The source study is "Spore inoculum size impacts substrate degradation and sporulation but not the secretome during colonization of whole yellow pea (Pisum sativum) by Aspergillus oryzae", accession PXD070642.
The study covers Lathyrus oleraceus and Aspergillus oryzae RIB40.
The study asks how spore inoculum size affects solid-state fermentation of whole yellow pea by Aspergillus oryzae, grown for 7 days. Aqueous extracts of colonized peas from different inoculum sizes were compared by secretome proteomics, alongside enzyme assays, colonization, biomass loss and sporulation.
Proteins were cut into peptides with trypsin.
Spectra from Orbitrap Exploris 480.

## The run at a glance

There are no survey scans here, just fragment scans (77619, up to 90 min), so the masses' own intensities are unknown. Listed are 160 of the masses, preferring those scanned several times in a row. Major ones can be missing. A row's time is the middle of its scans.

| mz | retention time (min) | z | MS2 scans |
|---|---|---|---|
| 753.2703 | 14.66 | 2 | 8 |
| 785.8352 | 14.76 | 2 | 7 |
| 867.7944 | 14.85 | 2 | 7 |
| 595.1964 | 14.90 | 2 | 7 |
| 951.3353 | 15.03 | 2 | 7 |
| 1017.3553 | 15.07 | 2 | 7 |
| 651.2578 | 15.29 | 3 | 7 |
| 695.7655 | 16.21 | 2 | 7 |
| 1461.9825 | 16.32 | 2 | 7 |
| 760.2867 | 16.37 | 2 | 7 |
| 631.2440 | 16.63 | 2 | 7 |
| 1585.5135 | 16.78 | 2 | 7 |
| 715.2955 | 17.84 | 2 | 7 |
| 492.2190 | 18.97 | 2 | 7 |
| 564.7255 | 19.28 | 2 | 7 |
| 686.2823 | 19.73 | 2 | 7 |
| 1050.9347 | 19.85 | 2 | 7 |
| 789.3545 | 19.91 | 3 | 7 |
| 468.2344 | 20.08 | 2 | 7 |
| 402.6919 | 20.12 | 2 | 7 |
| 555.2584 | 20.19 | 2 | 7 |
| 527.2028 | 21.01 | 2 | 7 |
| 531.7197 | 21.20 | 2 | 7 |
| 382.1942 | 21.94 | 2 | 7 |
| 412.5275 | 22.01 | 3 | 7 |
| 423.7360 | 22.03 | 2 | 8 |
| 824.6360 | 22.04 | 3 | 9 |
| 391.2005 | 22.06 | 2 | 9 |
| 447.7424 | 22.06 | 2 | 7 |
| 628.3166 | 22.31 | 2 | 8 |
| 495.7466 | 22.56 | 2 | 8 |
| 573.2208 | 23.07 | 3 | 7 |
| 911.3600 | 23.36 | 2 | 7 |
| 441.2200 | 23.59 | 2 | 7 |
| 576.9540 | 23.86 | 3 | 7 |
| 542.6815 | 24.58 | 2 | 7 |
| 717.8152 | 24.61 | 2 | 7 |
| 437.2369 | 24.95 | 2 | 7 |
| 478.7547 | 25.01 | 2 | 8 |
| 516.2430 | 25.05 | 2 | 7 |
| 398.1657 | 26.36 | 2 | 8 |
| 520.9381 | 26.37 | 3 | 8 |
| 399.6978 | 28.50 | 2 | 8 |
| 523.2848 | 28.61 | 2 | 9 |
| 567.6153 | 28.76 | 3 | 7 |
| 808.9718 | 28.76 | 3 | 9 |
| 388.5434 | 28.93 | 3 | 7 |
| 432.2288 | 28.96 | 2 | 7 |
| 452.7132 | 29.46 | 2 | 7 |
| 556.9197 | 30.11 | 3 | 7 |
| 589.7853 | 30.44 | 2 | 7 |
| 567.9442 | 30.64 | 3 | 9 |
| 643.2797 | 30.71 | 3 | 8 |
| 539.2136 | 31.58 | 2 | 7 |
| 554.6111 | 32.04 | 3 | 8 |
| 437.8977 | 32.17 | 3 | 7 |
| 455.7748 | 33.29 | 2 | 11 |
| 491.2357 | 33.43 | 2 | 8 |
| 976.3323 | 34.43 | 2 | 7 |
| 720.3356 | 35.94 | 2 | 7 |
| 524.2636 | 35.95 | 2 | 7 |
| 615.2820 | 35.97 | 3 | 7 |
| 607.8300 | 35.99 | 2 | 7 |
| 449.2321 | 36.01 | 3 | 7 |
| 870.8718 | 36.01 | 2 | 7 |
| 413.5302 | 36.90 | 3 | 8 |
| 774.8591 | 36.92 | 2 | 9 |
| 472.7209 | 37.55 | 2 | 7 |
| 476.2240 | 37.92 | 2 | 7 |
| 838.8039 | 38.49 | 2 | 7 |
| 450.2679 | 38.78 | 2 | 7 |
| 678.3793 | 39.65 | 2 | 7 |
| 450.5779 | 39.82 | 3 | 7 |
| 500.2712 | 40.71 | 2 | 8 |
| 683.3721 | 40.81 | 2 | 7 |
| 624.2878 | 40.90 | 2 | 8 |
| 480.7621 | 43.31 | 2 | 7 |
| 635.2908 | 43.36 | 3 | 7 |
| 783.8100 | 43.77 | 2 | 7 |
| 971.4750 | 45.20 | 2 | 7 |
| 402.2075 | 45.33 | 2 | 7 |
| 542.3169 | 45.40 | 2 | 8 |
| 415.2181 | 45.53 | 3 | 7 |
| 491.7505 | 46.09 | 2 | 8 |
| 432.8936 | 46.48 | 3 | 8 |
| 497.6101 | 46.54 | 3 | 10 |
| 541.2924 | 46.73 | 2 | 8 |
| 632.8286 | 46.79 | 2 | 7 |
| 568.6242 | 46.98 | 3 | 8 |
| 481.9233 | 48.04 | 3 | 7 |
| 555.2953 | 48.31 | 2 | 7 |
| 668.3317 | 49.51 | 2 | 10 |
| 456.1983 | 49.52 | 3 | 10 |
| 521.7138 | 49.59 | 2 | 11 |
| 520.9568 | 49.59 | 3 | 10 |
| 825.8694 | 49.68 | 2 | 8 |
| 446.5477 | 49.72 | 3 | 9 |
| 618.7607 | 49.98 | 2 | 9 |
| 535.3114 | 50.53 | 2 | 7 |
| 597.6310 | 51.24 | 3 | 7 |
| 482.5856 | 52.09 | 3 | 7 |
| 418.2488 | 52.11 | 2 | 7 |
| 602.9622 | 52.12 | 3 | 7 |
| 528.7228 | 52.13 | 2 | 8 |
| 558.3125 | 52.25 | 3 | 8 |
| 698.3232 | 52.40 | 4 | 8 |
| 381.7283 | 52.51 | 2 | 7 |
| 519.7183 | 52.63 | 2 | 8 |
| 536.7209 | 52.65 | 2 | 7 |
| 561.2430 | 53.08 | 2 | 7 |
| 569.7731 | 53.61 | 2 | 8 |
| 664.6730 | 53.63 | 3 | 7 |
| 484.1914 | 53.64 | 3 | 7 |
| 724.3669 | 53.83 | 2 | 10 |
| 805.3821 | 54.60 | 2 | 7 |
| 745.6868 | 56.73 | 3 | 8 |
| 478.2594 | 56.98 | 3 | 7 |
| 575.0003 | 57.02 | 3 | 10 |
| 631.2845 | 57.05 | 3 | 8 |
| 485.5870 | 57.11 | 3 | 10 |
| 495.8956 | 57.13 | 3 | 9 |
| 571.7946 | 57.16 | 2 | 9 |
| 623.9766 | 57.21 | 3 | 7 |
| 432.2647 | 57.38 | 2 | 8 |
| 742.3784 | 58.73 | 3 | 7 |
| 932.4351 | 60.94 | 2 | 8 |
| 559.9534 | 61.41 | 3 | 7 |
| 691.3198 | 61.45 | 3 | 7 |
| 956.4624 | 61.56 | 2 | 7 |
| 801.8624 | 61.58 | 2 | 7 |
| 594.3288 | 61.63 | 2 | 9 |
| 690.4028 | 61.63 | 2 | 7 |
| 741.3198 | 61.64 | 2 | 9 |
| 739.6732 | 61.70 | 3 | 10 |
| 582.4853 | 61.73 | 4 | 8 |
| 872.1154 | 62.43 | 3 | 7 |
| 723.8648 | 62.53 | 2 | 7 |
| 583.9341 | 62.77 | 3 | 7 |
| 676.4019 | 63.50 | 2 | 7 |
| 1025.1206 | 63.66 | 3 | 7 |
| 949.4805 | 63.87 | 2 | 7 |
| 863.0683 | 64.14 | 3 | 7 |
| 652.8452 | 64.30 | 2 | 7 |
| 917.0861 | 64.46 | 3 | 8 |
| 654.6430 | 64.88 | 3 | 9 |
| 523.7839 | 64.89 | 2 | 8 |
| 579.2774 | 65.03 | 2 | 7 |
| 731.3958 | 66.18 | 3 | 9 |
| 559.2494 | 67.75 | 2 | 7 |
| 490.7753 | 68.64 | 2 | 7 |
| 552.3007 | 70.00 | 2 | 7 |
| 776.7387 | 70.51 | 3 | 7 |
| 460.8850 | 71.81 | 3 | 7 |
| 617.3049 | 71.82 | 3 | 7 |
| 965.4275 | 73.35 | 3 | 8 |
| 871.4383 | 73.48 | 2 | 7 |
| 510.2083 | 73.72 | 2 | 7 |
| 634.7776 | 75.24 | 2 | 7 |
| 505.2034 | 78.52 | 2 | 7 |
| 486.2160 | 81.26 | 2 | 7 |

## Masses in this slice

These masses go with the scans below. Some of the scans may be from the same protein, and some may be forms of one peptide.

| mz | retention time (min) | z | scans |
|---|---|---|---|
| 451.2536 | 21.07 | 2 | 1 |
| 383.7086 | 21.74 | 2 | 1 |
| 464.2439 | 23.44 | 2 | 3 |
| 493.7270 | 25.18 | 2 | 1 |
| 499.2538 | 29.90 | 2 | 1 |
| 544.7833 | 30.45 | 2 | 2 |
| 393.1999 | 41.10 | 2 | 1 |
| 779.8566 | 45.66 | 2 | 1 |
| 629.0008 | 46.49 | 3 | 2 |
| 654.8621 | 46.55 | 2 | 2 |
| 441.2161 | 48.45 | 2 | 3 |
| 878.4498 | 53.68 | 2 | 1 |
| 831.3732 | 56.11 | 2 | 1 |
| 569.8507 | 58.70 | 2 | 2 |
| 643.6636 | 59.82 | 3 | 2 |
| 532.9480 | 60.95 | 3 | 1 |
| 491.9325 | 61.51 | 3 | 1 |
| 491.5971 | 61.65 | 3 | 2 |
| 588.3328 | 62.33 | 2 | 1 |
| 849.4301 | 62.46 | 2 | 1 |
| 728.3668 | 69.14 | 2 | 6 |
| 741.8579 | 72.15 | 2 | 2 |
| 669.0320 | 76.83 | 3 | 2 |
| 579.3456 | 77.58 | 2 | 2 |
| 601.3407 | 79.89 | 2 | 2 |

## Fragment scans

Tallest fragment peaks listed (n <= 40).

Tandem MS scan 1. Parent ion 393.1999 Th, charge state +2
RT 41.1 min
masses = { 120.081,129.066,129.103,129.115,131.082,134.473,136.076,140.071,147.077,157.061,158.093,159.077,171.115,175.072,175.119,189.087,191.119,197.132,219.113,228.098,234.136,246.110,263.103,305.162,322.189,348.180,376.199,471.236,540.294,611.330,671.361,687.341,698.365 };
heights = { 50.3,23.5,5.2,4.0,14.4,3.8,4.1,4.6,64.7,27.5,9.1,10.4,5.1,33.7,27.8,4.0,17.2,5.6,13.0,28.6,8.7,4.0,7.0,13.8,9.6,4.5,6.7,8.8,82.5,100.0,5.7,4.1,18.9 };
Leading candidate: SSAFAFR, probability 0.98
From: DNA, SC023 (AO090023000680, Q2UGW9)
Peak assignments:
* 120.081 = immonium F
* 129.115 = immonium R
* 131.082 = internal SA-28
* 147.077 = a_2
* 157.061 = b_2-18
* 158.093 = y_1-17
* 159.077 = internal SA
* 175.072 = b_2
* 175.119 = y_1
* 191.119 = internal AF-28
* 219.113 = internal AF
* 228.098 = b_3-18
* 246.110 = b_3
* 305.162 = y_2-17
* 322.189 = y_2
* 376.199 = y_3-17
* 540.294 = y_4
* 611.330 = y_5
* 698.365 = y_6

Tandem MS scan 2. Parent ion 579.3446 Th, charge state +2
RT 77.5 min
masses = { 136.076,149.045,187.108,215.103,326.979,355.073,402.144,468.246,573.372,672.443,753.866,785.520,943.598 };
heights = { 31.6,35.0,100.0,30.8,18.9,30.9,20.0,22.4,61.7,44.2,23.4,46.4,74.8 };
Leading candidate: DVGTLVLATLR, probability 0.90
From: DNA, SC009 (AO090009000026, Q2UV88)
Peak assignments:
* 187.108 = a_2
* 215.103 = b_2
* 468.246 = b_5-18
* 573.372 = y_5
* 672.443 = y_6
* 785.520 = y_7
* 943.598 = y_9

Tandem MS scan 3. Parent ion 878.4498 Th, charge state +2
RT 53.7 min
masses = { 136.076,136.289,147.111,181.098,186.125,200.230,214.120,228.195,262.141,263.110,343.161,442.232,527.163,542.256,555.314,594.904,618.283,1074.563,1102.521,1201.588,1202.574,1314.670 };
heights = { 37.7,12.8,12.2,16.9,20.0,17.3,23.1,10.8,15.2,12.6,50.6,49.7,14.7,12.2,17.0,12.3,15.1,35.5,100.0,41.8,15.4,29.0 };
Leading candidate: NVEVLVGDVQDQDAVR, probability 0.90
From: DNA, SC009 (AO090009000026, Q2UV88)
Peak assignments:
* 186.125 = a_2
* 214.120 = b_2
* 343.161 = b_3
* 442.232 = b_4
* 555.314 = b_5
* 1102.521 = y_10
* 1201.588 = y_11
* 1314.670 = y_12

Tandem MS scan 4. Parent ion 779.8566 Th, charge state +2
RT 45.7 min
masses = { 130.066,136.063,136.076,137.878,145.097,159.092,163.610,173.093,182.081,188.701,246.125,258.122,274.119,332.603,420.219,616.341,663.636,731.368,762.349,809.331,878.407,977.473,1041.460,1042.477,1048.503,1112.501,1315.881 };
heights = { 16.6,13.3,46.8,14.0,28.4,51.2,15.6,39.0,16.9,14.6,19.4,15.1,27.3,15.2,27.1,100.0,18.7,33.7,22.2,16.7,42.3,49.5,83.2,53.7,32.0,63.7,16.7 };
Leading candidate: TASWAYM[+15.9949]DPVSGTR picked at isotope +1, probability 0.99
From: coproporphyrinogen oxidase (AO090012000998, Q2UBH4)
Peak assignments:
* 136.076 = immonium Y
* 145.097 = a_2
* 159.092 = immonium W
* 173.093 = b_2
* 246.125 = internal SW-28
* 258.122 = internal WA
* 274.119 = internal SW
* 420.219 = y_4
* 616.341 = y_6
* 731.368 = y_7
* 809.331 = b_7-18
* 878.407 = y_8
* 977.473 = y_9-64
* 1041.460 = y_9
* 1048.503 = y_10-64
* 1112.501 = y_10

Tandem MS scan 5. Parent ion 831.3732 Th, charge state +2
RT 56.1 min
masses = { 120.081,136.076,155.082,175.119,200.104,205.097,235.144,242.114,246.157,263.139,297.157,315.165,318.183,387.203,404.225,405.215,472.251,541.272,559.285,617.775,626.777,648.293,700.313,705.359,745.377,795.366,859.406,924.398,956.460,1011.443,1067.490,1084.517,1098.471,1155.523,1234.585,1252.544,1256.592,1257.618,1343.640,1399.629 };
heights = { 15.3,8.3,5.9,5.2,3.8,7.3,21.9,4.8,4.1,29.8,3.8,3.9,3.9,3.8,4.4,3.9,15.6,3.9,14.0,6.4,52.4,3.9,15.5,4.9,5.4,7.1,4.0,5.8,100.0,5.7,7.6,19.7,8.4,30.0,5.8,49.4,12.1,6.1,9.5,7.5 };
Leading candidate: VYFPGSSEFEDASAR, probability 0.99
From: DNA, SC023 (AO090023000680, Q2UGW9)
Peak assignments:
* 120.081 = immonium F
* 136.076 = immonium Y
* 155.082 = internal PG
* 175.119 = y_1
* 235.144 = a_2
* 242.114 = internal PGS
* 246.157 = y_2
* 263.139 = b_2
* 387.203 = y_4-17
* 404.225 = y_4
* 617.775 = y_12-18^2
* 626.777 = y_12^2
* 648.293 = y_6
* 700.313 = y_13^2
* 795.366 = y_7
* 924.398 = y_8
* 1011.443 = y_9
* 1098.471 = y_10
* 1252.544 = y_12
* 1399.629 = y_13
Probably co-isolated: FGLSTAQPNWSPEAR/2 at m/z 830.91, with b_2 205.097, b_3 318.183, b_4 405.215, y_4 472.251, y_5 559.285, b_7 705.359, y_7 859.406, y_8 956.460, y_9 1084.517, y_12 1343.640

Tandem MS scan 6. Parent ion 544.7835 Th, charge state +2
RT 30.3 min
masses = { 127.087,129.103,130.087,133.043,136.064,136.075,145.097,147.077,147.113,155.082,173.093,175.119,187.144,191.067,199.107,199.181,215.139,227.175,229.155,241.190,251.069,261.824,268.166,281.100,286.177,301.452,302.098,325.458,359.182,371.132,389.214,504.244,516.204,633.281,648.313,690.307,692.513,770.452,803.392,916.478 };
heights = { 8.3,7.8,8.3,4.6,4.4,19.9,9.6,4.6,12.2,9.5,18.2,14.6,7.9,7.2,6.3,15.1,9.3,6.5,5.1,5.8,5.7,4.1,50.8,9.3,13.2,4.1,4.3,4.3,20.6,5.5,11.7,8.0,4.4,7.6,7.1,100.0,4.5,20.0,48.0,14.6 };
Leading candidate: ATLLGEDGNAK, probability 0.99
From: DNA, SC009 (AO090009000026, Q2UV88)
Peak assignments:
* 129.103 = y_1-18
* 130.087 = y_1-17
* 145.097 = a_2
* 147.113 = y_1
* 155.082 = b_2-18
* 173.093 = b_2
* 187.144 = internal TL-28
* 199.181 = internal LL-28
* 215.139 = internal TL
* 227.175 = internal LL
* 268.166 = b_3-18
* 286.177 = b_3
* 302.098 = internal GED
* 389.214 = y_4
* 504.244 = y_5
* 633.281 = y_6
* 690.307 = y_7
* 803.392 = y_8
* 916.478 = y_9

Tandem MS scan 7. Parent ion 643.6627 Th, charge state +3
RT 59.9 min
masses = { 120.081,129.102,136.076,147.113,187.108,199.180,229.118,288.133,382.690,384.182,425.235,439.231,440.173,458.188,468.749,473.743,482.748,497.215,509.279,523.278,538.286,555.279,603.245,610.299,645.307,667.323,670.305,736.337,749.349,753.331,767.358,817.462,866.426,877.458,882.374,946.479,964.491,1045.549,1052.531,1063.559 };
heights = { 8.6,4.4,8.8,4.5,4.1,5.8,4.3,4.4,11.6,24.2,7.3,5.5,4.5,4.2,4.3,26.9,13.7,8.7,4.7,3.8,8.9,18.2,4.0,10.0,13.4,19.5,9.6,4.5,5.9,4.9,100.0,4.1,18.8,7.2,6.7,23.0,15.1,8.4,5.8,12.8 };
Leading candidate: PFHDIGPLSVVPDSGTYK, probability 0.99
From: DNA, SC023 (AO090023000680, Q2UGW9)
Peak assignments:
* 120.081 = immonium F
* 129.102 = y_1-18
* 136.076 = immonium Y
* 147.113 = y_1
* 187.108 = internal SV
* 229.118 = internal DI
* 382.690 = b_7^2
* 384.182 = y_7^2
* 439.231 = b_8^2
* 458.188 = internal PDSGT
* 473.743 = b_9-18^2
* 482.748 = b_9^2
* 497.215 = b_4
* 523.278 = b_10-18^2
* 555.279 = y_5
* 610.299 = b_5
* 667.323 = b_6
* 670.305 = y_6
* 749.349 = y_7-18
* 767.358 = y_7
* 866.426 = y_8
* 877.458 = b_8
* 946.479 = b_9-18
* 964.491 = b_9
* 1045.549 = b_10-18
* 1052.531 = y_10
* 1063.559 = b_10

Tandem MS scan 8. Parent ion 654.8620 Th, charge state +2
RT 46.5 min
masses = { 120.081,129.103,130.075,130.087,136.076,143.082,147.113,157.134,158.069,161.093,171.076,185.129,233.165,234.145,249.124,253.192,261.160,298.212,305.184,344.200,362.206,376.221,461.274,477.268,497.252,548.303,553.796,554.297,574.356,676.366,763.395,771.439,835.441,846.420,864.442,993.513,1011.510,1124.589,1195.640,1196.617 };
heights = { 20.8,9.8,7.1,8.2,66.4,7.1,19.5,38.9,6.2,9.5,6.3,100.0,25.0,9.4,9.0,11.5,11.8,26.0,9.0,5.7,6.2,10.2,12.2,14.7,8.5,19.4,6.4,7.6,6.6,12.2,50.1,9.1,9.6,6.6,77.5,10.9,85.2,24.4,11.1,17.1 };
Leading candidate: IAIFTSQATAASK, probability 0.99
From: DNA, SC009 (AO090009000026, Q2UV88)
Peak assignments:
* 120.081 = immonium F
* 129.103 = y_1-18
* 130.087 = y_1-17
* 143.082 = internal AA
* 147.113 = y_1
* 157.134 = a_2
* 185.129 = b_2
* 233.165 = internal IF-28
* 234.145 = y_2
* 249.124 = internal FT
* 261.160 = internal IF
* 298.212 = b_3
* 305.184 = y_3
* 362.206 = internal IFT
* 376.221 = y_4
* 477.268 = y_5
* 497.252 = y_10-18^2
* 548.303 = y_6
* 553.796 = y_11-18^2
* 554.297 = y_11-18^2 iso1
* 676.366 = y_7
* 763.395 = y_8
* 864.442 = y_9
* 1011.510 = y_10
* 1124.589 = y_11
* 1195.640 = y_12

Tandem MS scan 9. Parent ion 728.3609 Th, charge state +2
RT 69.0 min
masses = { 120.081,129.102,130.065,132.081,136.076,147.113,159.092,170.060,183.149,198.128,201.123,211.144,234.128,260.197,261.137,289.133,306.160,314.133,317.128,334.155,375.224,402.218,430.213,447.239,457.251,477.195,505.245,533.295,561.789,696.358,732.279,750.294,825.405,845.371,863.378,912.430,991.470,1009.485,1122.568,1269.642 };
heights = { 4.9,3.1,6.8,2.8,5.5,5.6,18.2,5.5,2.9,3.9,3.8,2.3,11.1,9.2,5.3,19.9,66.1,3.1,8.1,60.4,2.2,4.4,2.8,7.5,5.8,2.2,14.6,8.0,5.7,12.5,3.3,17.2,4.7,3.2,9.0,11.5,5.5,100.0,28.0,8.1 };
Leading candidate: WFLPSEYGTDIK, probability 0.99
From: DNA, SC009 (AO090009000026, Q2UV88)
Peak assignments:
* 120.081 = immonium F
* 129.102 = y_1-18
* 136.076 = immonium Y
* 147.113 = y_1
* 159.092 = immonium W
* 183.149 = internal LP-28
* 211.144 = internal LP
* 260.197 = y_2
* 306.160 = a_2
* 314.133 = internal PSE
* 334.155 = b_2
* 375.224 = y_3
* 447.239 = b_3
* 477.195 = internal PSEY
* 505.245 = y_9^2
* 533.295 = y_5
* 561.789 = y_10^2
* 696.358 = y_6
* 825.405 = y_7
* 912.430 = y_8
* 991.470 = y_9-18
* 1009.485 = y_9
* 1122.568 = y_10
* 1269.642 = y_11

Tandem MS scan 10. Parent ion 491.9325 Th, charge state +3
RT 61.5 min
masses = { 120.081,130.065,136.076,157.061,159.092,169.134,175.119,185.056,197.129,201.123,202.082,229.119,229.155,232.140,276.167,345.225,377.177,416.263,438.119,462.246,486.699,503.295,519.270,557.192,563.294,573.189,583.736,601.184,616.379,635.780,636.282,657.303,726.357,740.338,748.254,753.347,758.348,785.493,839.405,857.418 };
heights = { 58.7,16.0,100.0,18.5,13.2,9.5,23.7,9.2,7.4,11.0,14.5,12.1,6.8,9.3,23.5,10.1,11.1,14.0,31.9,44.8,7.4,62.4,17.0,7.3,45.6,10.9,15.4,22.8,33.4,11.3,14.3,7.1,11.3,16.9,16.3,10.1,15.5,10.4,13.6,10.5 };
Leading candidate: AYHGIDTVISALGR picked at isotope +1, probability 0.99
From: DNA, SC009 (AO090009000026, Q2UV88)
Peak assignments:
* 136.076 = immonium Y
* 175.119 = y_1
* 232.140 = y_2
* 345.225 = y_3
* 416.263 = y_4
* 503.295 = y_5
* 616.379 = y_6
* 657.303 = b_6
* 740.338 = b_7-18
* 758.348 = b_7
* 839.405 = b_8-18
* 857.418 = b_8

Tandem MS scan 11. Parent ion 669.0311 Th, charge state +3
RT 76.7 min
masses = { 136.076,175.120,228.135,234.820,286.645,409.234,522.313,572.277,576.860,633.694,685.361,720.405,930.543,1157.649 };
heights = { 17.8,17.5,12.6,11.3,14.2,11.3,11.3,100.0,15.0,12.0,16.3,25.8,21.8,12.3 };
Leading candidate: GEHLLVAPLINYLPGGADR, probability 0.90
From: DNA, SC023 (AO090023000680, Q2UGW9)
Peak assignments:
* 136.076 = immonium Y
* 175.120 = y_1
* 228.135 = internal IN
* 286.645 = y_6^2
* 409.234 = b_8^2
* 522.313 = b_10^2
* 572.277 = y_6
* 685.361 = y_7
* 720.405 = b_7
* 930.543 = b_9
* 1157.649 = b_11

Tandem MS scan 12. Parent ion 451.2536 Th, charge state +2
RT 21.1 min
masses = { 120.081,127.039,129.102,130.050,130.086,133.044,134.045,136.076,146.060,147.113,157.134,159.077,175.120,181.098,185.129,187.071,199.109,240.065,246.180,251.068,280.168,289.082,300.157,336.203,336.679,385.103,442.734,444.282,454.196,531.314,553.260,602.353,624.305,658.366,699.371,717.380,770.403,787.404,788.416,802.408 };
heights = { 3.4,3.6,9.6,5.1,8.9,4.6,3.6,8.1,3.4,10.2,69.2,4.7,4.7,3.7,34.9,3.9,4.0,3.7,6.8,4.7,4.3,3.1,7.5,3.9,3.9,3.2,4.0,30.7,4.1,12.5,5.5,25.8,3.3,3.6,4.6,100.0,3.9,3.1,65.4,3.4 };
Leading candidate: LADASPTVK, probability 0.99
From: DNA, SC009 (AO090009000026, Q2UV88)
Peak assignments:
* 129.102 = y_1-18
* 130.086 = y_1-17
* 147.113 = y_1
* 157.134 = a_2
* 159.077 = internal AS
* 181.098 = internal PT-18
* 185.129 = b_2
* 187.071 = internal AD
* 199.109 = internal PT
* 246.180 = y_2
* 300.157 = b_3
* 444.282 = y_4
* 531.314 = y_5
* 602.353 = y_6
* 699.371 = y_7-18
* 717.380 = y_7
* 770.403 = y_8-18
* 788.416 = y_8

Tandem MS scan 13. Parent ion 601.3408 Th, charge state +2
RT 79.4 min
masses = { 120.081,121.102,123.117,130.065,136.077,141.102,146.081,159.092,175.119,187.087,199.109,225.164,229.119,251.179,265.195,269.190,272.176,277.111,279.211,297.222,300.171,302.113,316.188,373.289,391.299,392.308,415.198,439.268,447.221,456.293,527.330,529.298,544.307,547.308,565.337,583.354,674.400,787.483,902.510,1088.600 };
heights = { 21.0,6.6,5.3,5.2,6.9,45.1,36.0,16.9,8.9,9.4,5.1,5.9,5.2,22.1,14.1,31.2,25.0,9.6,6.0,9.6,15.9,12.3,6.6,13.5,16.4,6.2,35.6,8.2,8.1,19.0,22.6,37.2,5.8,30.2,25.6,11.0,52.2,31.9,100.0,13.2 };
Leading candidate: IWDIFAPAIR, probability 0.99
From: DNA, SC023 (AO090023000680, Q2UGW9)
Peak assignments:
* 120.081 = immonium F
* 159.092 = immonium W
* 175.119 = y_1
* 229.119 = internal DI
* 272.176 = a_2
* 300.171 = b_2
* 302.113 = internal WD
* 415.198 = b_3
* 439.268 = y_4-17
* 447.221 = internal DIFA
* 456.293 = y_4
* 527.330 = y_5
* 674.400 = y_6
* 787.483 = y_7
* 902.510 = y_8

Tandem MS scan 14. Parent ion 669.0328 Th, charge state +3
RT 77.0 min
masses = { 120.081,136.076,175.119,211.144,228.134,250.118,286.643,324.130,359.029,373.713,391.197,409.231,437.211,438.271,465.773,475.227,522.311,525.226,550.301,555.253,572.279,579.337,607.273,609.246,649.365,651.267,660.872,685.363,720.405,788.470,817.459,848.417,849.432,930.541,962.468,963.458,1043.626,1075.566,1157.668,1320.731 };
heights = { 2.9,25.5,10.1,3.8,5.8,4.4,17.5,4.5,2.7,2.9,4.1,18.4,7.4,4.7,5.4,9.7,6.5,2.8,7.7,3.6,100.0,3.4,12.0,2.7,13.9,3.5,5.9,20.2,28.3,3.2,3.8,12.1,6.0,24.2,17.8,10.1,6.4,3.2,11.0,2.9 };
The same precursor as scan 11 and at about the same time. Shared peaks include that scan's b_8^2, b_9, b_10^2, b_11, y_1, y_6, y_6^2 and y_7.
Leading candidate: GEHLLVAPLINYLPGGADR, probability 0.99
From: DNA, SC023 (AO090023000680, Q2UGW9)
Peak assignments:
* 136.076 = immonium Y
* 175.119 = y_1
* 211.144 = internal PL
* 228.134 = internal IN
* 286.643 = y_6^2
* 324.130 = b_3
* 391.197 = internal INY
* 409.231 = b_8^2
* 437.211 = b_4
* 438.271 = internal PLIN
* 465.773 = b_9^2
* 475.227 = y_5
* 522.311 = b_10^2
* 550.301 = b_5
* 555.253 = y_6-17
* 572.279 = y_6
* 579.337 = b_11^2
* 649.365 = b_6
* 660.872 = b_12^2
* 685.363 = y_7
* 720.405 = b_7
* 817.459 = b_8
* 848.417 = y_8
* 930.541 = b_9
* 962.468 = y_9
* 1043.626 = b_10
* 1075.566 = y_10
* 1157.668 = b_11
* 1320.731 = b_12

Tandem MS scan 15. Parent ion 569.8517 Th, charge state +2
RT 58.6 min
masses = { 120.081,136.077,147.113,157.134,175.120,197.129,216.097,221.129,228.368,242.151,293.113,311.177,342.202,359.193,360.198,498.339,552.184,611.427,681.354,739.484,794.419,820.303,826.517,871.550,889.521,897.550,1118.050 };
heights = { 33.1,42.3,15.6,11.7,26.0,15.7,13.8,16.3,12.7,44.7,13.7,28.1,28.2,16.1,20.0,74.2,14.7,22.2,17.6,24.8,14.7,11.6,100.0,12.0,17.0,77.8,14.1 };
Leading candidate: GAIASQIPLIR, probability 0.99
From: DNA, SC009 (AO090009000026, Q2UV88)
Peak assignments:
* 175.120 = y_1
* 216.097 = internal SQ
* 242.151 = b_3
* 498.339 = y_4
* 611.427 = y_5
* 739.484 = y_6
* 826.517 = y_7
* 897.550 = y_8

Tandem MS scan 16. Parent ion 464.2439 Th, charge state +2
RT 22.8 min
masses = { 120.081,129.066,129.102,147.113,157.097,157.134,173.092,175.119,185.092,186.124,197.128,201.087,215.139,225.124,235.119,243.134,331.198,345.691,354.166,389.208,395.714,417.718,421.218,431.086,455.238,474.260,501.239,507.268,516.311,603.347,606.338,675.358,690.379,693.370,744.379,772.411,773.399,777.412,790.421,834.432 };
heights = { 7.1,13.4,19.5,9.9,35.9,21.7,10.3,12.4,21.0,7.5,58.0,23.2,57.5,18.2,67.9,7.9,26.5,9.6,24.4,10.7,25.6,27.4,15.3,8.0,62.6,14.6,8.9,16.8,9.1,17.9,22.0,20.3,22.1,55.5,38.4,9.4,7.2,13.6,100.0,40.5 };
Leading candidate: HPSVAFNR, probability 0.99
From: DNA, SC009 (AO090009000026, Q2UV88)
Peak assignments:
* 120.081 = immonium F
* 157.097 = internal PS-28
* 175.119 = y_1
* 185.092 = internal PS
* 235.119 = b_2
* 395.714 = y_7^2
* 421.218 = b_4
* 455.238 = precursor-18^2
* 507.268 = y_4
* 606.338 = y_5
* 675.358 = y_6-18
* 693.370 = y_6
* 772.411 = y_7-18
* 773.399 = y_7-17
* 790.421 = y_7

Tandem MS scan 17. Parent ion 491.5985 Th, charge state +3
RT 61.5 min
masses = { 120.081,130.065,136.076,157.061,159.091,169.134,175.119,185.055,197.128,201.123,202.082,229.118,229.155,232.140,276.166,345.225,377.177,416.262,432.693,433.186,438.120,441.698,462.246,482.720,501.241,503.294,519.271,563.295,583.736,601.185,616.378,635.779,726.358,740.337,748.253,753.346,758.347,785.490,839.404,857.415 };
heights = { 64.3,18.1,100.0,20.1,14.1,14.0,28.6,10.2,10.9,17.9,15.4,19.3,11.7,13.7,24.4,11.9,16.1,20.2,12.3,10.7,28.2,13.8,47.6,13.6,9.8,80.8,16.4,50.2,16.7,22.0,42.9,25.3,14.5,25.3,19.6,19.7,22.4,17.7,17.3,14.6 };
Leading candidate: AYHGIDTVISALGR, probability 0.99
From: DNA, SC009 (AO090009000026, Q2UV88)
Peak assignments:
* 136.076 = immonium Y
* 175.119 = y_1
* 232.140 = y_2
* 345.225 = y_3
* 416.262 = y_4
* 503.294 = y_5
* 616.378 = y_6
* 740.337 = b_7-18
* 758.347 = b_7
* 839.404 = b_8-18
* 857.415 = b_8

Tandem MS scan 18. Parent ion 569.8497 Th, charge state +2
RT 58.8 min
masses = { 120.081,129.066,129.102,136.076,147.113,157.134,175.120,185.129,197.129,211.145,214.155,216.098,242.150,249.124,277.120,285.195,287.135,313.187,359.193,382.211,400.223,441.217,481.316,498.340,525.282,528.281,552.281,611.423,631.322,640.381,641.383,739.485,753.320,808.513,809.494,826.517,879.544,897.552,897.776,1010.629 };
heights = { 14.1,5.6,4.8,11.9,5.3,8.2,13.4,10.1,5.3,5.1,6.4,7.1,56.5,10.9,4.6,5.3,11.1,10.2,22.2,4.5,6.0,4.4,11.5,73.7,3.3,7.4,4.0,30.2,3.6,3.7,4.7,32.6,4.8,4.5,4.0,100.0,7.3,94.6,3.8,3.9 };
The same precursor as scan 15 and at about the same time. Shared peaks include that scan's b_3, y_1, y_4, y_5, y_6, y_7 and y_8.
Leading candidate: GAIASQIPLIR, probability 0.99
From: DNA, SC009 (AO090009000026, Q2UV88)
Peak assignments:
* 129.066 = b_2
* 157.134 = internal AI-28
* 175.120 = y_1
* 185.129 = internal AI
* 211.145 = internal IP
* 214.155 = a_3
* 216.098 = internal SQ
* 242.150 = b_3
* 287.135 = internal ASQ
* 313.187 = b_4
* 382.211 = b_5-18
* 400.223 = b_5
* 481.316 = y_4-17
* 498.340 = y_4
* 528.281 = b_6
* 611.423 = y_5
* 739.485 = y_6
* 808.513 = y_7-18
* 809.494 = y_7-17
* 826.517 = y_7
* 879.544 = y_8-18
* 897.552 = y_8
* 1010.629 = y_9

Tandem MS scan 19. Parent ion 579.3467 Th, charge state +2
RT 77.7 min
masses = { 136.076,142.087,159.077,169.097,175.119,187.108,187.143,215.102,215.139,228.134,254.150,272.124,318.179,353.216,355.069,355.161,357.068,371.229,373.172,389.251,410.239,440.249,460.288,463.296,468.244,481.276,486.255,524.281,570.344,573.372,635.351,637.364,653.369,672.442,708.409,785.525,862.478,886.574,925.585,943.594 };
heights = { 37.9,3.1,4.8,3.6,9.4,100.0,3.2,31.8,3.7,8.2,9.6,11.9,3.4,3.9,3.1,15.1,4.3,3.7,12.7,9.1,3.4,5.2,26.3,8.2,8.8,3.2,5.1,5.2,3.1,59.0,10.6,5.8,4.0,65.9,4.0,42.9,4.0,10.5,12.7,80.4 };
The same precursor as scan 2 and at about the same time. The peaks in common include scan 2's b_2, y_5, y_6, y_7 and y_9.
Leading candidate: DVGTLVLATLR, probability 0.99
From: DNA, SC009 (AO090009000026, Q2UV88)
Peak assignments:
* 159.077 = internal GT
* 175.119 = y_1
* 187.108 = a_2
* 187.143 = internal TL-28
* 215.102 = b_2
* 215.139 = internal TL
* 272.124 = b_3
* 355.161 = b_4-18
* 371.229 = internal VGTL
* 373.172 = b_4
* 389.251 = y_3
* 460.288 = y_4
* 463.296 = y_9-18^2
* 468.244 = b_5-18
* 486.255 = b_5
* 570.344 = precursor-18^2
* 573.372 = y_5
* 672.442 = y_6
* 785.525 = y_7
* 886.574 = y_8
* 925.585 = y_9-18
* 943.594 = y_9

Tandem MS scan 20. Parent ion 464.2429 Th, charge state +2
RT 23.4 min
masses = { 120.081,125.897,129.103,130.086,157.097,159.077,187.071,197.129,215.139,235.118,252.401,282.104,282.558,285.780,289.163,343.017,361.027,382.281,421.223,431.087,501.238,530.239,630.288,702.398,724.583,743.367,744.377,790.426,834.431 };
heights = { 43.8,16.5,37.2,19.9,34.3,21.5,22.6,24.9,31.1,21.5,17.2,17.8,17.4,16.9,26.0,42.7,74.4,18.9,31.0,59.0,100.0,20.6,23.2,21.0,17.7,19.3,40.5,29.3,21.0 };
The same precursor as scan 16. The peaks in common include that scan's b_2, b_4 and y_7.
Leading candidate: HPSVAFNR, probability 0.95
From: DNA, SC009 (AO090009000026, Q2UV88)
Peak assignments:
* 120.081 = immonium F
* 235.118 = b_2
* 289.163 = y_2
* 421.223 = b_4
* 790.426 = y_7

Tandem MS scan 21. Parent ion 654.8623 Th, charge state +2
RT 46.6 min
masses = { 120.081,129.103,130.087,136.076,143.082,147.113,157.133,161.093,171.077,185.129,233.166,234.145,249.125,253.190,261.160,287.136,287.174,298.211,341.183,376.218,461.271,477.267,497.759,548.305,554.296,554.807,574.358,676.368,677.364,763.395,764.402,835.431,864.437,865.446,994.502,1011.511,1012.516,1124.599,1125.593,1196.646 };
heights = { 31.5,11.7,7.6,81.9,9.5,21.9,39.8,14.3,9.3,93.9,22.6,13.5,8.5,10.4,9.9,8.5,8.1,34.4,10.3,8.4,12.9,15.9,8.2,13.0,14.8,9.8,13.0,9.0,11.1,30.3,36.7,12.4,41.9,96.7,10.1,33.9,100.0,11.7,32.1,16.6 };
The same precursor as scan 8 and at about the same time. Recurring here: that scan's y_4, y_5, y_6, y_7, y_8, y_9, y_10 and y_11.
Leading candidate: IAIFTSQATAASK, probability 0.99
From: DNA, SC009 (AO090009000026, Q2UV88)
Peak assignments:
* 120.081 = immonium F
* 129.103 = y_1-18
* 130.087 = y_1-17
* 143.082 = internal AA
* 147.113 = y_1
* 157.133 = a_2
* 185.129 = b_2
* 233.166 = internal IF-28
* 234.145 = y_2
* 249.125 = internal FT
* 261.160 = internal IF
* 287.136 = internal SQA
* 287.174 = y_3-18
* 298.211 = b_3
* 376.218 = y_4
* 477.267 = y_5
* 548.305 = y_6
* 554.296 = y_11-17^2
* 676.368 = y_7
* 763.395 = y_8
* 864.437 = y_9
* 1011.511 = y_10
* 1124.599 = y_11

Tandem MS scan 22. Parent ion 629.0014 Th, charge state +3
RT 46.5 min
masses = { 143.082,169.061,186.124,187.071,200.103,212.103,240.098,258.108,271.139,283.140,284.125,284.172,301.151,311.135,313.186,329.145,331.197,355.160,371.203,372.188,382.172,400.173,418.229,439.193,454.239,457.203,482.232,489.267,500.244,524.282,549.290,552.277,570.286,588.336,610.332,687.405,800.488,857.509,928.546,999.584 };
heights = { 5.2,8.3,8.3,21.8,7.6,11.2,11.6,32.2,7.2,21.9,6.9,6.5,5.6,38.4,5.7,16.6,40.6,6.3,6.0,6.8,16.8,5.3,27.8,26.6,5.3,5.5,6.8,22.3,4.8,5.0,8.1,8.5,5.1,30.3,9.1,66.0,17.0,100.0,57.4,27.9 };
Leading candidate: NVEVLVGDVQDQDAVRK picked at isotope +1, probability 0.50
From: DNA, SC009 (AO090009000026, Q2UV88), if the peptide is right
Peak assignments:
* 186.124 = a_2
* 588.336 = y_5

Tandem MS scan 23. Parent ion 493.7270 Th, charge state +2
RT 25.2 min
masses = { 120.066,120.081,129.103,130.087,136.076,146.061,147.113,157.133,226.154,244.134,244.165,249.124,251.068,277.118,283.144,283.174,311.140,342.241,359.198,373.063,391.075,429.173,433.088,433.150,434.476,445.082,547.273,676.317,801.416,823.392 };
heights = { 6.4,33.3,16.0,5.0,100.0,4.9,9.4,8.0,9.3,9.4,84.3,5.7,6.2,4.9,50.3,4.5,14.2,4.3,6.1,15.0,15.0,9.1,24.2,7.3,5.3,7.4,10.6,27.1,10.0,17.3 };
Leading candidate: YFETSDPK, probability 0.99
From: coproporphyrinogen oxidase (AO090012000998, Q2UBH4)
Peak assignments:
* 120.081 = immonium F
* 129.103 = y_1-18
* 130.087 = y_1-17
* 136.076 = immonium Y
* 147.113 = y_1
* 226.154 = y_2-18
* 244.165 = y_2
* 249.124 = internal FE-28
* 277.118 = internal FE
* 283.144 = a_2
* 311.140 = b_2
* 359.198 = y_3
* 547.273 = y_5
* 676.317 = y_6
* 823.392 = y_7

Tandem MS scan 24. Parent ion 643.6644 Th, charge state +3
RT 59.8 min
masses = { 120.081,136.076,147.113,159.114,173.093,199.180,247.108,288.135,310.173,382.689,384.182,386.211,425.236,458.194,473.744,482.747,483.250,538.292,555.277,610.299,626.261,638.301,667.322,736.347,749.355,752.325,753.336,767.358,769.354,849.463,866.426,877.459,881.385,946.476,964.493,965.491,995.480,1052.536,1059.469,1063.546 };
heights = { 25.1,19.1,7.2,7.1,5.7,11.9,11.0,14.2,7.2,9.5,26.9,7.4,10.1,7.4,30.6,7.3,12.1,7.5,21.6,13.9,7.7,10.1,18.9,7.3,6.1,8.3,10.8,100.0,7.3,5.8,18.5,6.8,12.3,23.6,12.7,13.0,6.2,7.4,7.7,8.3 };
Same precursor as scan 7 and at about the same time. Recurring here: that scan's b_9^2, b_10, y_1, y_5, y_7, y_7^2, y_8 and y_10.
Leading candidate: PFHDIGPLSVVPDSGTYK, probability 0.99
From: DNA, SC023 (AO090023000680, Q2UGW9)
Peak assignments:
* 120.081 = immonium F
* 136.076 = immonium Y
* 147.113 = y_1
* 310.173 = y_2
* 382.689 = b_7^2
* 384.182 = y_7^2
* 473.744 = b_9-18^2
* 482.747 = b_9^2
* 483.250 = y_9^2
* 555.277 = y_5
* 610.299 = b_5
* 667.322 = b_6
* 749.355 = y_7-18
* 767.358 = y_7
* 849.463 = a_8
* 866.426 = y_8
* 877.459 = b_8
* 946.476 = b_9-18
* 964.493 = b_9
* 965.491 = y_9
* 1052.536 = y_10
* 1063.546 = b_10

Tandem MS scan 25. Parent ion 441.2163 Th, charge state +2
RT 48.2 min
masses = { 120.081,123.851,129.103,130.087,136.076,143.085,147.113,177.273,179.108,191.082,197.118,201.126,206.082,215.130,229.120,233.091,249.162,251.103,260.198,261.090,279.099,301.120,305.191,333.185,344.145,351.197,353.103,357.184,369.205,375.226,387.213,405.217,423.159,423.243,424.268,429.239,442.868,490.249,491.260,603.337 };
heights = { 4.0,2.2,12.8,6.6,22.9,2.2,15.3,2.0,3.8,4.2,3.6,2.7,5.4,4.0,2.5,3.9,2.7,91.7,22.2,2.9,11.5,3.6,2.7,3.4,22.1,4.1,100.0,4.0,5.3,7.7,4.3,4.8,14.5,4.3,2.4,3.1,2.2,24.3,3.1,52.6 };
Leading candidate: DYLDDLK, probability 0.90
From: DNA, SC009 (AO090009000026, Q2UV88)
Peak assignments:
* 129.103 = y_1-18
* 130.087 = y_1-17
* 136.076 = immonium Y
* 147.113 = y_1
* 201.126 = internal LD-28
* 229.120 = internal LD
* 251.103 = a_2
* 260.198 = y_2
* 261.090 = b_2-18
* 279.099 = b_2
* 344.145 = internal LDD
* 375.226 = y_3
* 490.249 = y_4
* 603.337 = y_5

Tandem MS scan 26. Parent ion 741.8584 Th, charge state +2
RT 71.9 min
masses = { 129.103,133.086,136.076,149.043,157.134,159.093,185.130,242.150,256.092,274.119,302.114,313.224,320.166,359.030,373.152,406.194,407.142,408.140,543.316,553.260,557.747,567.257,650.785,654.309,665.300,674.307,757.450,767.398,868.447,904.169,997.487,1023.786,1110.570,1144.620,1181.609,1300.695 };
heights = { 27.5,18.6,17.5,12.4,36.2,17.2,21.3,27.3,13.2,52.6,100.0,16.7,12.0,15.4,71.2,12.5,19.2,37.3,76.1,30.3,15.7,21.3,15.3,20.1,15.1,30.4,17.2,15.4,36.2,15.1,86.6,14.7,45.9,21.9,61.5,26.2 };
Leading candidate: DWAIETITFSGDK, probability 0.50 / DWAIETLTFSGDK, probability 0.50
The I/L forms fit the peaks equally well.
From: DNA, SC023 (AO090023000680, Q2UGW9)
Peak assignments for the first candidate:
* 129.103 = y_1-18
* 157.134 = internal AI-28
* 159.093 = immonium W
* 185.130 = internal AI
* 274.119 = a_2
* 302.114 = b_2
* 373.152 = b_3
* 406.194 = y_4
* 553.260 = y_5
* 654.309 = y_6
* 767.398 = y_7
* 868.447 = y_8
* 997.487 = y_9
* 1110.570 = y_10
* 1181.609 = y_11

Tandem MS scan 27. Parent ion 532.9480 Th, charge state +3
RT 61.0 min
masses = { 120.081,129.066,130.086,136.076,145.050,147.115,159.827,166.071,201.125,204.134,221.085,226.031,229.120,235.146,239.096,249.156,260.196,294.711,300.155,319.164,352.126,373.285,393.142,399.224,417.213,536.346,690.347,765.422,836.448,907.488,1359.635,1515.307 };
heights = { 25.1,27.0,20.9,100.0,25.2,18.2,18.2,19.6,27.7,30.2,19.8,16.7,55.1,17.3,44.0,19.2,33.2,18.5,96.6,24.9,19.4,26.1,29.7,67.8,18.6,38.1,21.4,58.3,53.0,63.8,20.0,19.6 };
Leading candidate: VEAVYQAANDYLLK, probability 0.99
From: DNA, SC023 (AO090023000680, Q2UGW9)
Peak assignments:
* 130.086 = y_1-17
* 136.076 = immonium Y
* 147.115 = y_1
* 201.125 = a_2
* 229.120 = b_2
* 260.196 = y_2
* 300.155 = b_3
* 373.285 = y_3
* 393.142 = internal NDY
* 399.224 = b_4
* 536.346 = y_4
* 690.347 = b_6
* 765.422 = y_6
* 836.448 = y_7
* 907.488 = y_8

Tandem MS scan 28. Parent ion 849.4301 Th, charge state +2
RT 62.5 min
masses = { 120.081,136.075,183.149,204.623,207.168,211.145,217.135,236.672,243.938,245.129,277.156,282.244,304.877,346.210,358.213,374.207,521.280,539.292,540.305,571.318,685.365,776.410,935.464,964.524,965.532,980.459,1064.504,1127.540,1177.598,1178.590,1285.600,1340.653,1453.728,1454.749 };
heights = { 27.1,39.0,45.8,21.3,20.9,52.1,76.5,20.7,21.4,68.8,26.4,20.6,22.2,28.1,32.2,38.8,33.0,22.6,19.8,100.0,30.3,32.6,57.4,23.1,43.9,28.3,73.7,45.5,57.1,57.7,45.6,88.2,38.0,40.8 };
Leading candidate: FPIYLESYNPQAQK, probability 0.99
From: DNA, SC023 (AO090023000680, Q2UGW9)
Peak assignments:
* 120.081 = immonium F
* 136.075 = immonium Y
* 183.149 = internal PI-28
* 211.145 = internal PI
* 217.135 = a_2
* 245.129 = b_2
* 277.156 = internal IY
* 346.210 = y_3
* 358.213 = b_3
* 374.207 = internal PIY
* 521.280 = b_4
* 571.318 = y_5
* 685.365 = y_6
* 935.464 = y_8
* 1064.504 = y_9
* 1127.540 = b_9
* 1177.598 = y_10
* 1340.653 = y_11
* 1453.728 = y_12

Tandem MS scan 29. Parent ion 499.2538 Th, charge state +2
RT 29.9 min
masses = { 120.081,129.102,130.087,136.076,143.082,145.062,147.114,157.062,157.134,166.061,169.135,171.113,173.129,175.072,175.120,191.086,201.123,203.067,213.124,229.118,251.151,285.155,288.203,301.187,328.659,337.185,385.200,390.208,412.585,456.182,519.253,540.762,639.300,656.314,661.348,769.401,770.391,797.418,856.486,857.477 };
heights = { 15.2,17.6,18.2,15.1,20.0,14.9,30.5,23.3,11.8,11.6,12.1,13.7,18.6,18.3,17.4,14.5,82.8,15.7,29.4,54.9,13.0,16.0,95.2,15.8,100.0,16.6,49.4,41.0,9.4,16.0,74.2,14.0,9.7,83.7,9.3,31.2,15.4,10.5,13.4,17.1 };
Leading candidate: DILHEASGR, probability 0.80
From: DNA, SC023 (AO090023000680, Q2UGW9), if the peptide is right
Peak assignments:
* 145.062 = internal SG
* 175.120 = y_1
* 201.123 = a_2
* 229.118 = b_2
* 251.151 = internal LH
* 328.659 = y_6^2
* 385.200 = y_7^2
* 390.208 = y_4
* 519.253 = y_5
* 656.314 = y_6
* 769.401 = y_7

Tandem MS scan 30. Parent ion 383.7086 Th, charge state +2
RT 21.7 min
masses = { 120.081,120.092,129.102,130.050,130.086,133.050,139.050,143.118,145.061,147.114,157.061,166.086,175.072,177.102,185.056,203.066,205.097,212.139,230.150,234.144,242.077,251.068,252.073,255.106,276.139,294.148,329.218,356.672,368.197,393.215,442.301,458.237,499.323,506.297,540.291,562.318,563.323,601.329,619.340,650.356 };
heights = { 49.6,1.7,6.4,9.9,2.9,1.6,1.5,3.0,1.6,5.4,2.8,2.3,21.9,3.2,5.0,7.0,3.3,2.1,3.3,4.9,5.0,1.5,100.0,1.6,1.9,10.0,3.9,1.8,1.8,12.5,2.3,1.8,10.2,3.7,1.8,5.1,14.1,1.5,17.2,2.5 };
Leading candidate: FGGGTISK, probability 0.75
From: DNA, SC023 (AO090023000680, Q2UGW9), if the peptide is right
Peak assignments:
* 120.081 = immonium F
* 129.102 = y_1-18
* 130.086 = y_1-17
* 147.114 = y_1
* 177.102 = a_2
* 205.097 = b_2
* 234.144 = y_2
* 329.218 = y_3-18
* 562.318 = y_6
* 601.329 = y_7-18
* 619.340 = y_7
Probably co-isolated: DSGLVM[+15.9949]K/2 at m/z 383.19, with b_2 203.066, y_2 294.148, y_3 393.215, y_4 506.297, y_5 563.323, y_6 650.356

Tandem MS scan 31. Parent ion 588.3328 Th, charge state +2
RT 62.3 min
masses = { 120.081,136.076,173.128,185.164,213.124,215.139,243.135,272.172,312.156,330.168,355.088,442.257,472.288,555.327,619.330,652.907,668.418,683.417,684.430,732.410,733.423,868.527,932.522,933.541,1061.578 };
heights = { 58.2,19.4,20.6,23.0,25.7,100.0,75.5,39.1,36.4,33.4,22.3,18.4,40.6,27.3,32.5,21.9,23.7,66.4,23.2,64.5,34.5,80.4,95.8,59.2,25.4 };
Leading candidate: IESILM[+15.9949]SLPR picked at isotope +1, probability 0.99
From: coproporphyrinogen oxidase (AO090012000998, Q2UBH4)
Peak assignments:
* 215.139 = a_2
* 243.135 = b_2
* 272.172 = y_2
* 312.156 = b_3-18
* 330.168 = b_3
* 472.288 = y_4
* 555.327 = y_5-64
* 619.330 = y_5
* 732.410 = y_6
* 868.527 = y_8-64
* 932.522 = y_8
* 1061.578 = y_9

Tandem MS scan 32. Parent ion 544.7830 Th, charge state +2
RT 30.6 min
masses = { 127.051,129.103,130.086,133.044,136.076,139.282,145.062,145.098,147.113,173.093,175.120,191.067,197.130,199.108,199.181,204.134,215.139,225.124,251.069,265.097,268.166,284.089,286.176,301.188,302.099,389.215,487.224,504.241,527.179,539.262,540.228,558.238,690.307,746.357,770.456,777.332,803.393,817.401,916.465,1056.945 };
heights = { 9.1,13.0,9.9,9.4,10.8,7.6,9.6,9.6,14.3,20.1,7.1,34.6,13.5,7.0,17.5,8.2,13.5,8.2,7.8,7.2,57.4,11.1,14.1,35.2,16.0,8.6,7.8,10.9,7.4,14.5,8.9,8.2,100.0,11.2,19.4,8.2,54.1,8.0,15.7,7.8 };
The same precursor as scan 6 and at about the same time. Recurring here: scan 6's b_2, b_3, y_1, y_4, y_5, y_7 and y_8.
Leading candidate: ATLLGEDGNAK, probability 0.99
From: DNA, SC009 (AO090009000026, Q2UV88)
Peak assignments:
* 129.103 = y_1-18
* 130.086 = y_1-17
* 145.098 = a_2
* 147.113 = y_1
* 173.093 = b_2
* 197.130 = internal TL-18
* 215.139 = internal TL
* 268.166 = b_3-18
* 284.089 = internal GED-18
* 286.176 = b_3
* 302.099 = internal GED
* 389.215 = y_4
* 504.241 = y_5
* 690.307 = y_7
* 803.393 = y_8

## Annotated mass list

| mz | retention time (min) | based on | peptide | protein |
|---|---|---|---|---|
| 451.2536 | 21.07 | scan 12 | LADASPTVK | DNA, SC009 (Q2UV88) |
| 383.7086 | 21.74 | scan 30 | FGGGTISK (uncertain) | DNA, SC023 (Q2UGW9), if the peptide is right |
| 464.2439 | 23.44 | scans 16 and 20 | HPSVAFNR | DNA, SC009 (Q2UV88) |
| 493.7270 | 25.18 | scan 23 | YFETSDPK | coproporphyrinogen oxidase (Q2UBH4) |
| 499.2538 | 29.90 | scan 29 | DILHEASGR (uncertain) | DNA, SC023 (Q2UGW9), if the peptide is right |
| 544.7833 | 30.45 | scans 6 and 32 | ATLLGEDGNAK | DNA, SC009 (Q2UV88) |
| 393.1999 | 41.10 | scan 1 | SSAFAFR | DNA, SC023 (Q2UGW9) |
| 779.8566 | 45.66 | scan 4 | TASWAYM[+15.9949]DPVSGTR picked at isotope +1 | coproporphyrinogen oxidase (Q2UBH4) |
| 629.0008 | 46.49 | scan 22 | NVEVLVGDVQDQDAVRK picked at isotope +1 (uncertain) | DNA, SC009 (Q2UV88), if the peptide is right |
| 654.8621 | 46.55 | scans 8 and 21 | IAIFTSQATAASK | DNA, SC009 (Q2UV88) |
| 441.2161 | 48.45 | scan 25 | DYLDDLK | DNA, SC009 (Q2UV88) |
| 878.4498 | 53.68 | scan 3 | NVEVLVGDVQDQDAVR | DNA, SC009 (Q2UV88) |
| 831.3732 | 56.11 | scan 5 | VYFPGSSEFEDASAR | DNA, SC023 (Q2UGW9) |
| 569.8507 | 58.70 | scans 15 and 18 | GAIASQIPLIR | DNA, SC009 (Q2UV88) |
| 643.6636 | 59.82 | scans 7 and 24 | PFHDIGPLSVVPDSGTYK | DNA, SC023 (Q2UGW9) |
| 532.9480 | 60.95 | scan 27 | VEAVYQAANDYLLK | DNA, SC023 (Q2UGW9) |
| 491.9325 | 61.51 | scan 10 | AYHGIDTVISALGR picked at isotope +1 | DNA, SC009 (Q2UV88) |
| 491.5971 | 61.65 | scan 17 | AYHGIDTVISALGR | DNA, SC009 (Q2UV88) |
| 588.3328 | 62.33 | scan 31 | IESILM[+15.9949]SLPR picked at isotope +1 | coproporphyrinogen oxidase (Q2UBH4) |
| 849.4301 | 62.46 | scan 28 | FPIYLESYNPQAQK | DNA, SC023 (Q2UGW9) |
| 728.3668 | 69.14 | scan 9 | WFLPSEYGTDIK | DNA, SC009 (Q2UV88) |
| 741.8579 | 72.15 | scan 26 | DWAIETITFSGDK (I or L uncertain) | DNA, SC023 (Q2UGW9) |
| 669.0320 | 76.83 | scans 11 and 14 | GEHLLVAPLINYLPGGADR | DNA, SC023 (Q2UGW9) |
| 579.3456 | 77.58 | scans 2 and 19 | DVGTLVLATLR | DNA, SC009 (Q2UV88) |
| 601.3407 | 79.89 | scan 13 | IWDIFAPAIR | DNA, SC023 (Q2UGW9) |

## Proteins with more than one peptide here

- Scans 1, 5, 7, 11, 13, 14, 24, 26, 27 and 28: 8 peptides of DNA, SC023 (AO090023000680, Q2UGW9). These scans cover residues 48-62, 240-266, 312-329, 354-367, 369-378 and 405-430 of its 501 residues. Scans 29 and 30 may belong here too.
- Scans 2, 3, 6, 8, 9, 10, 12, 15, 16, 17, 18, 19, 20, 21, 25 and 32: 10 peptides of DNA, SC009 (AO090009000026, Q2UV88). These scans cover residues 36-48, 50-56, 60-75, 77-122, 189-199 and 207-225 of its 322 residues. Scan 22 may belong here too.
- Scans 4, 23 and 31: 3 peptides of coproporphyrinogen oxidase (AO090012000998, Q2UBH4). These scans cover residues 217-224 and 383-406 of its 437 residues.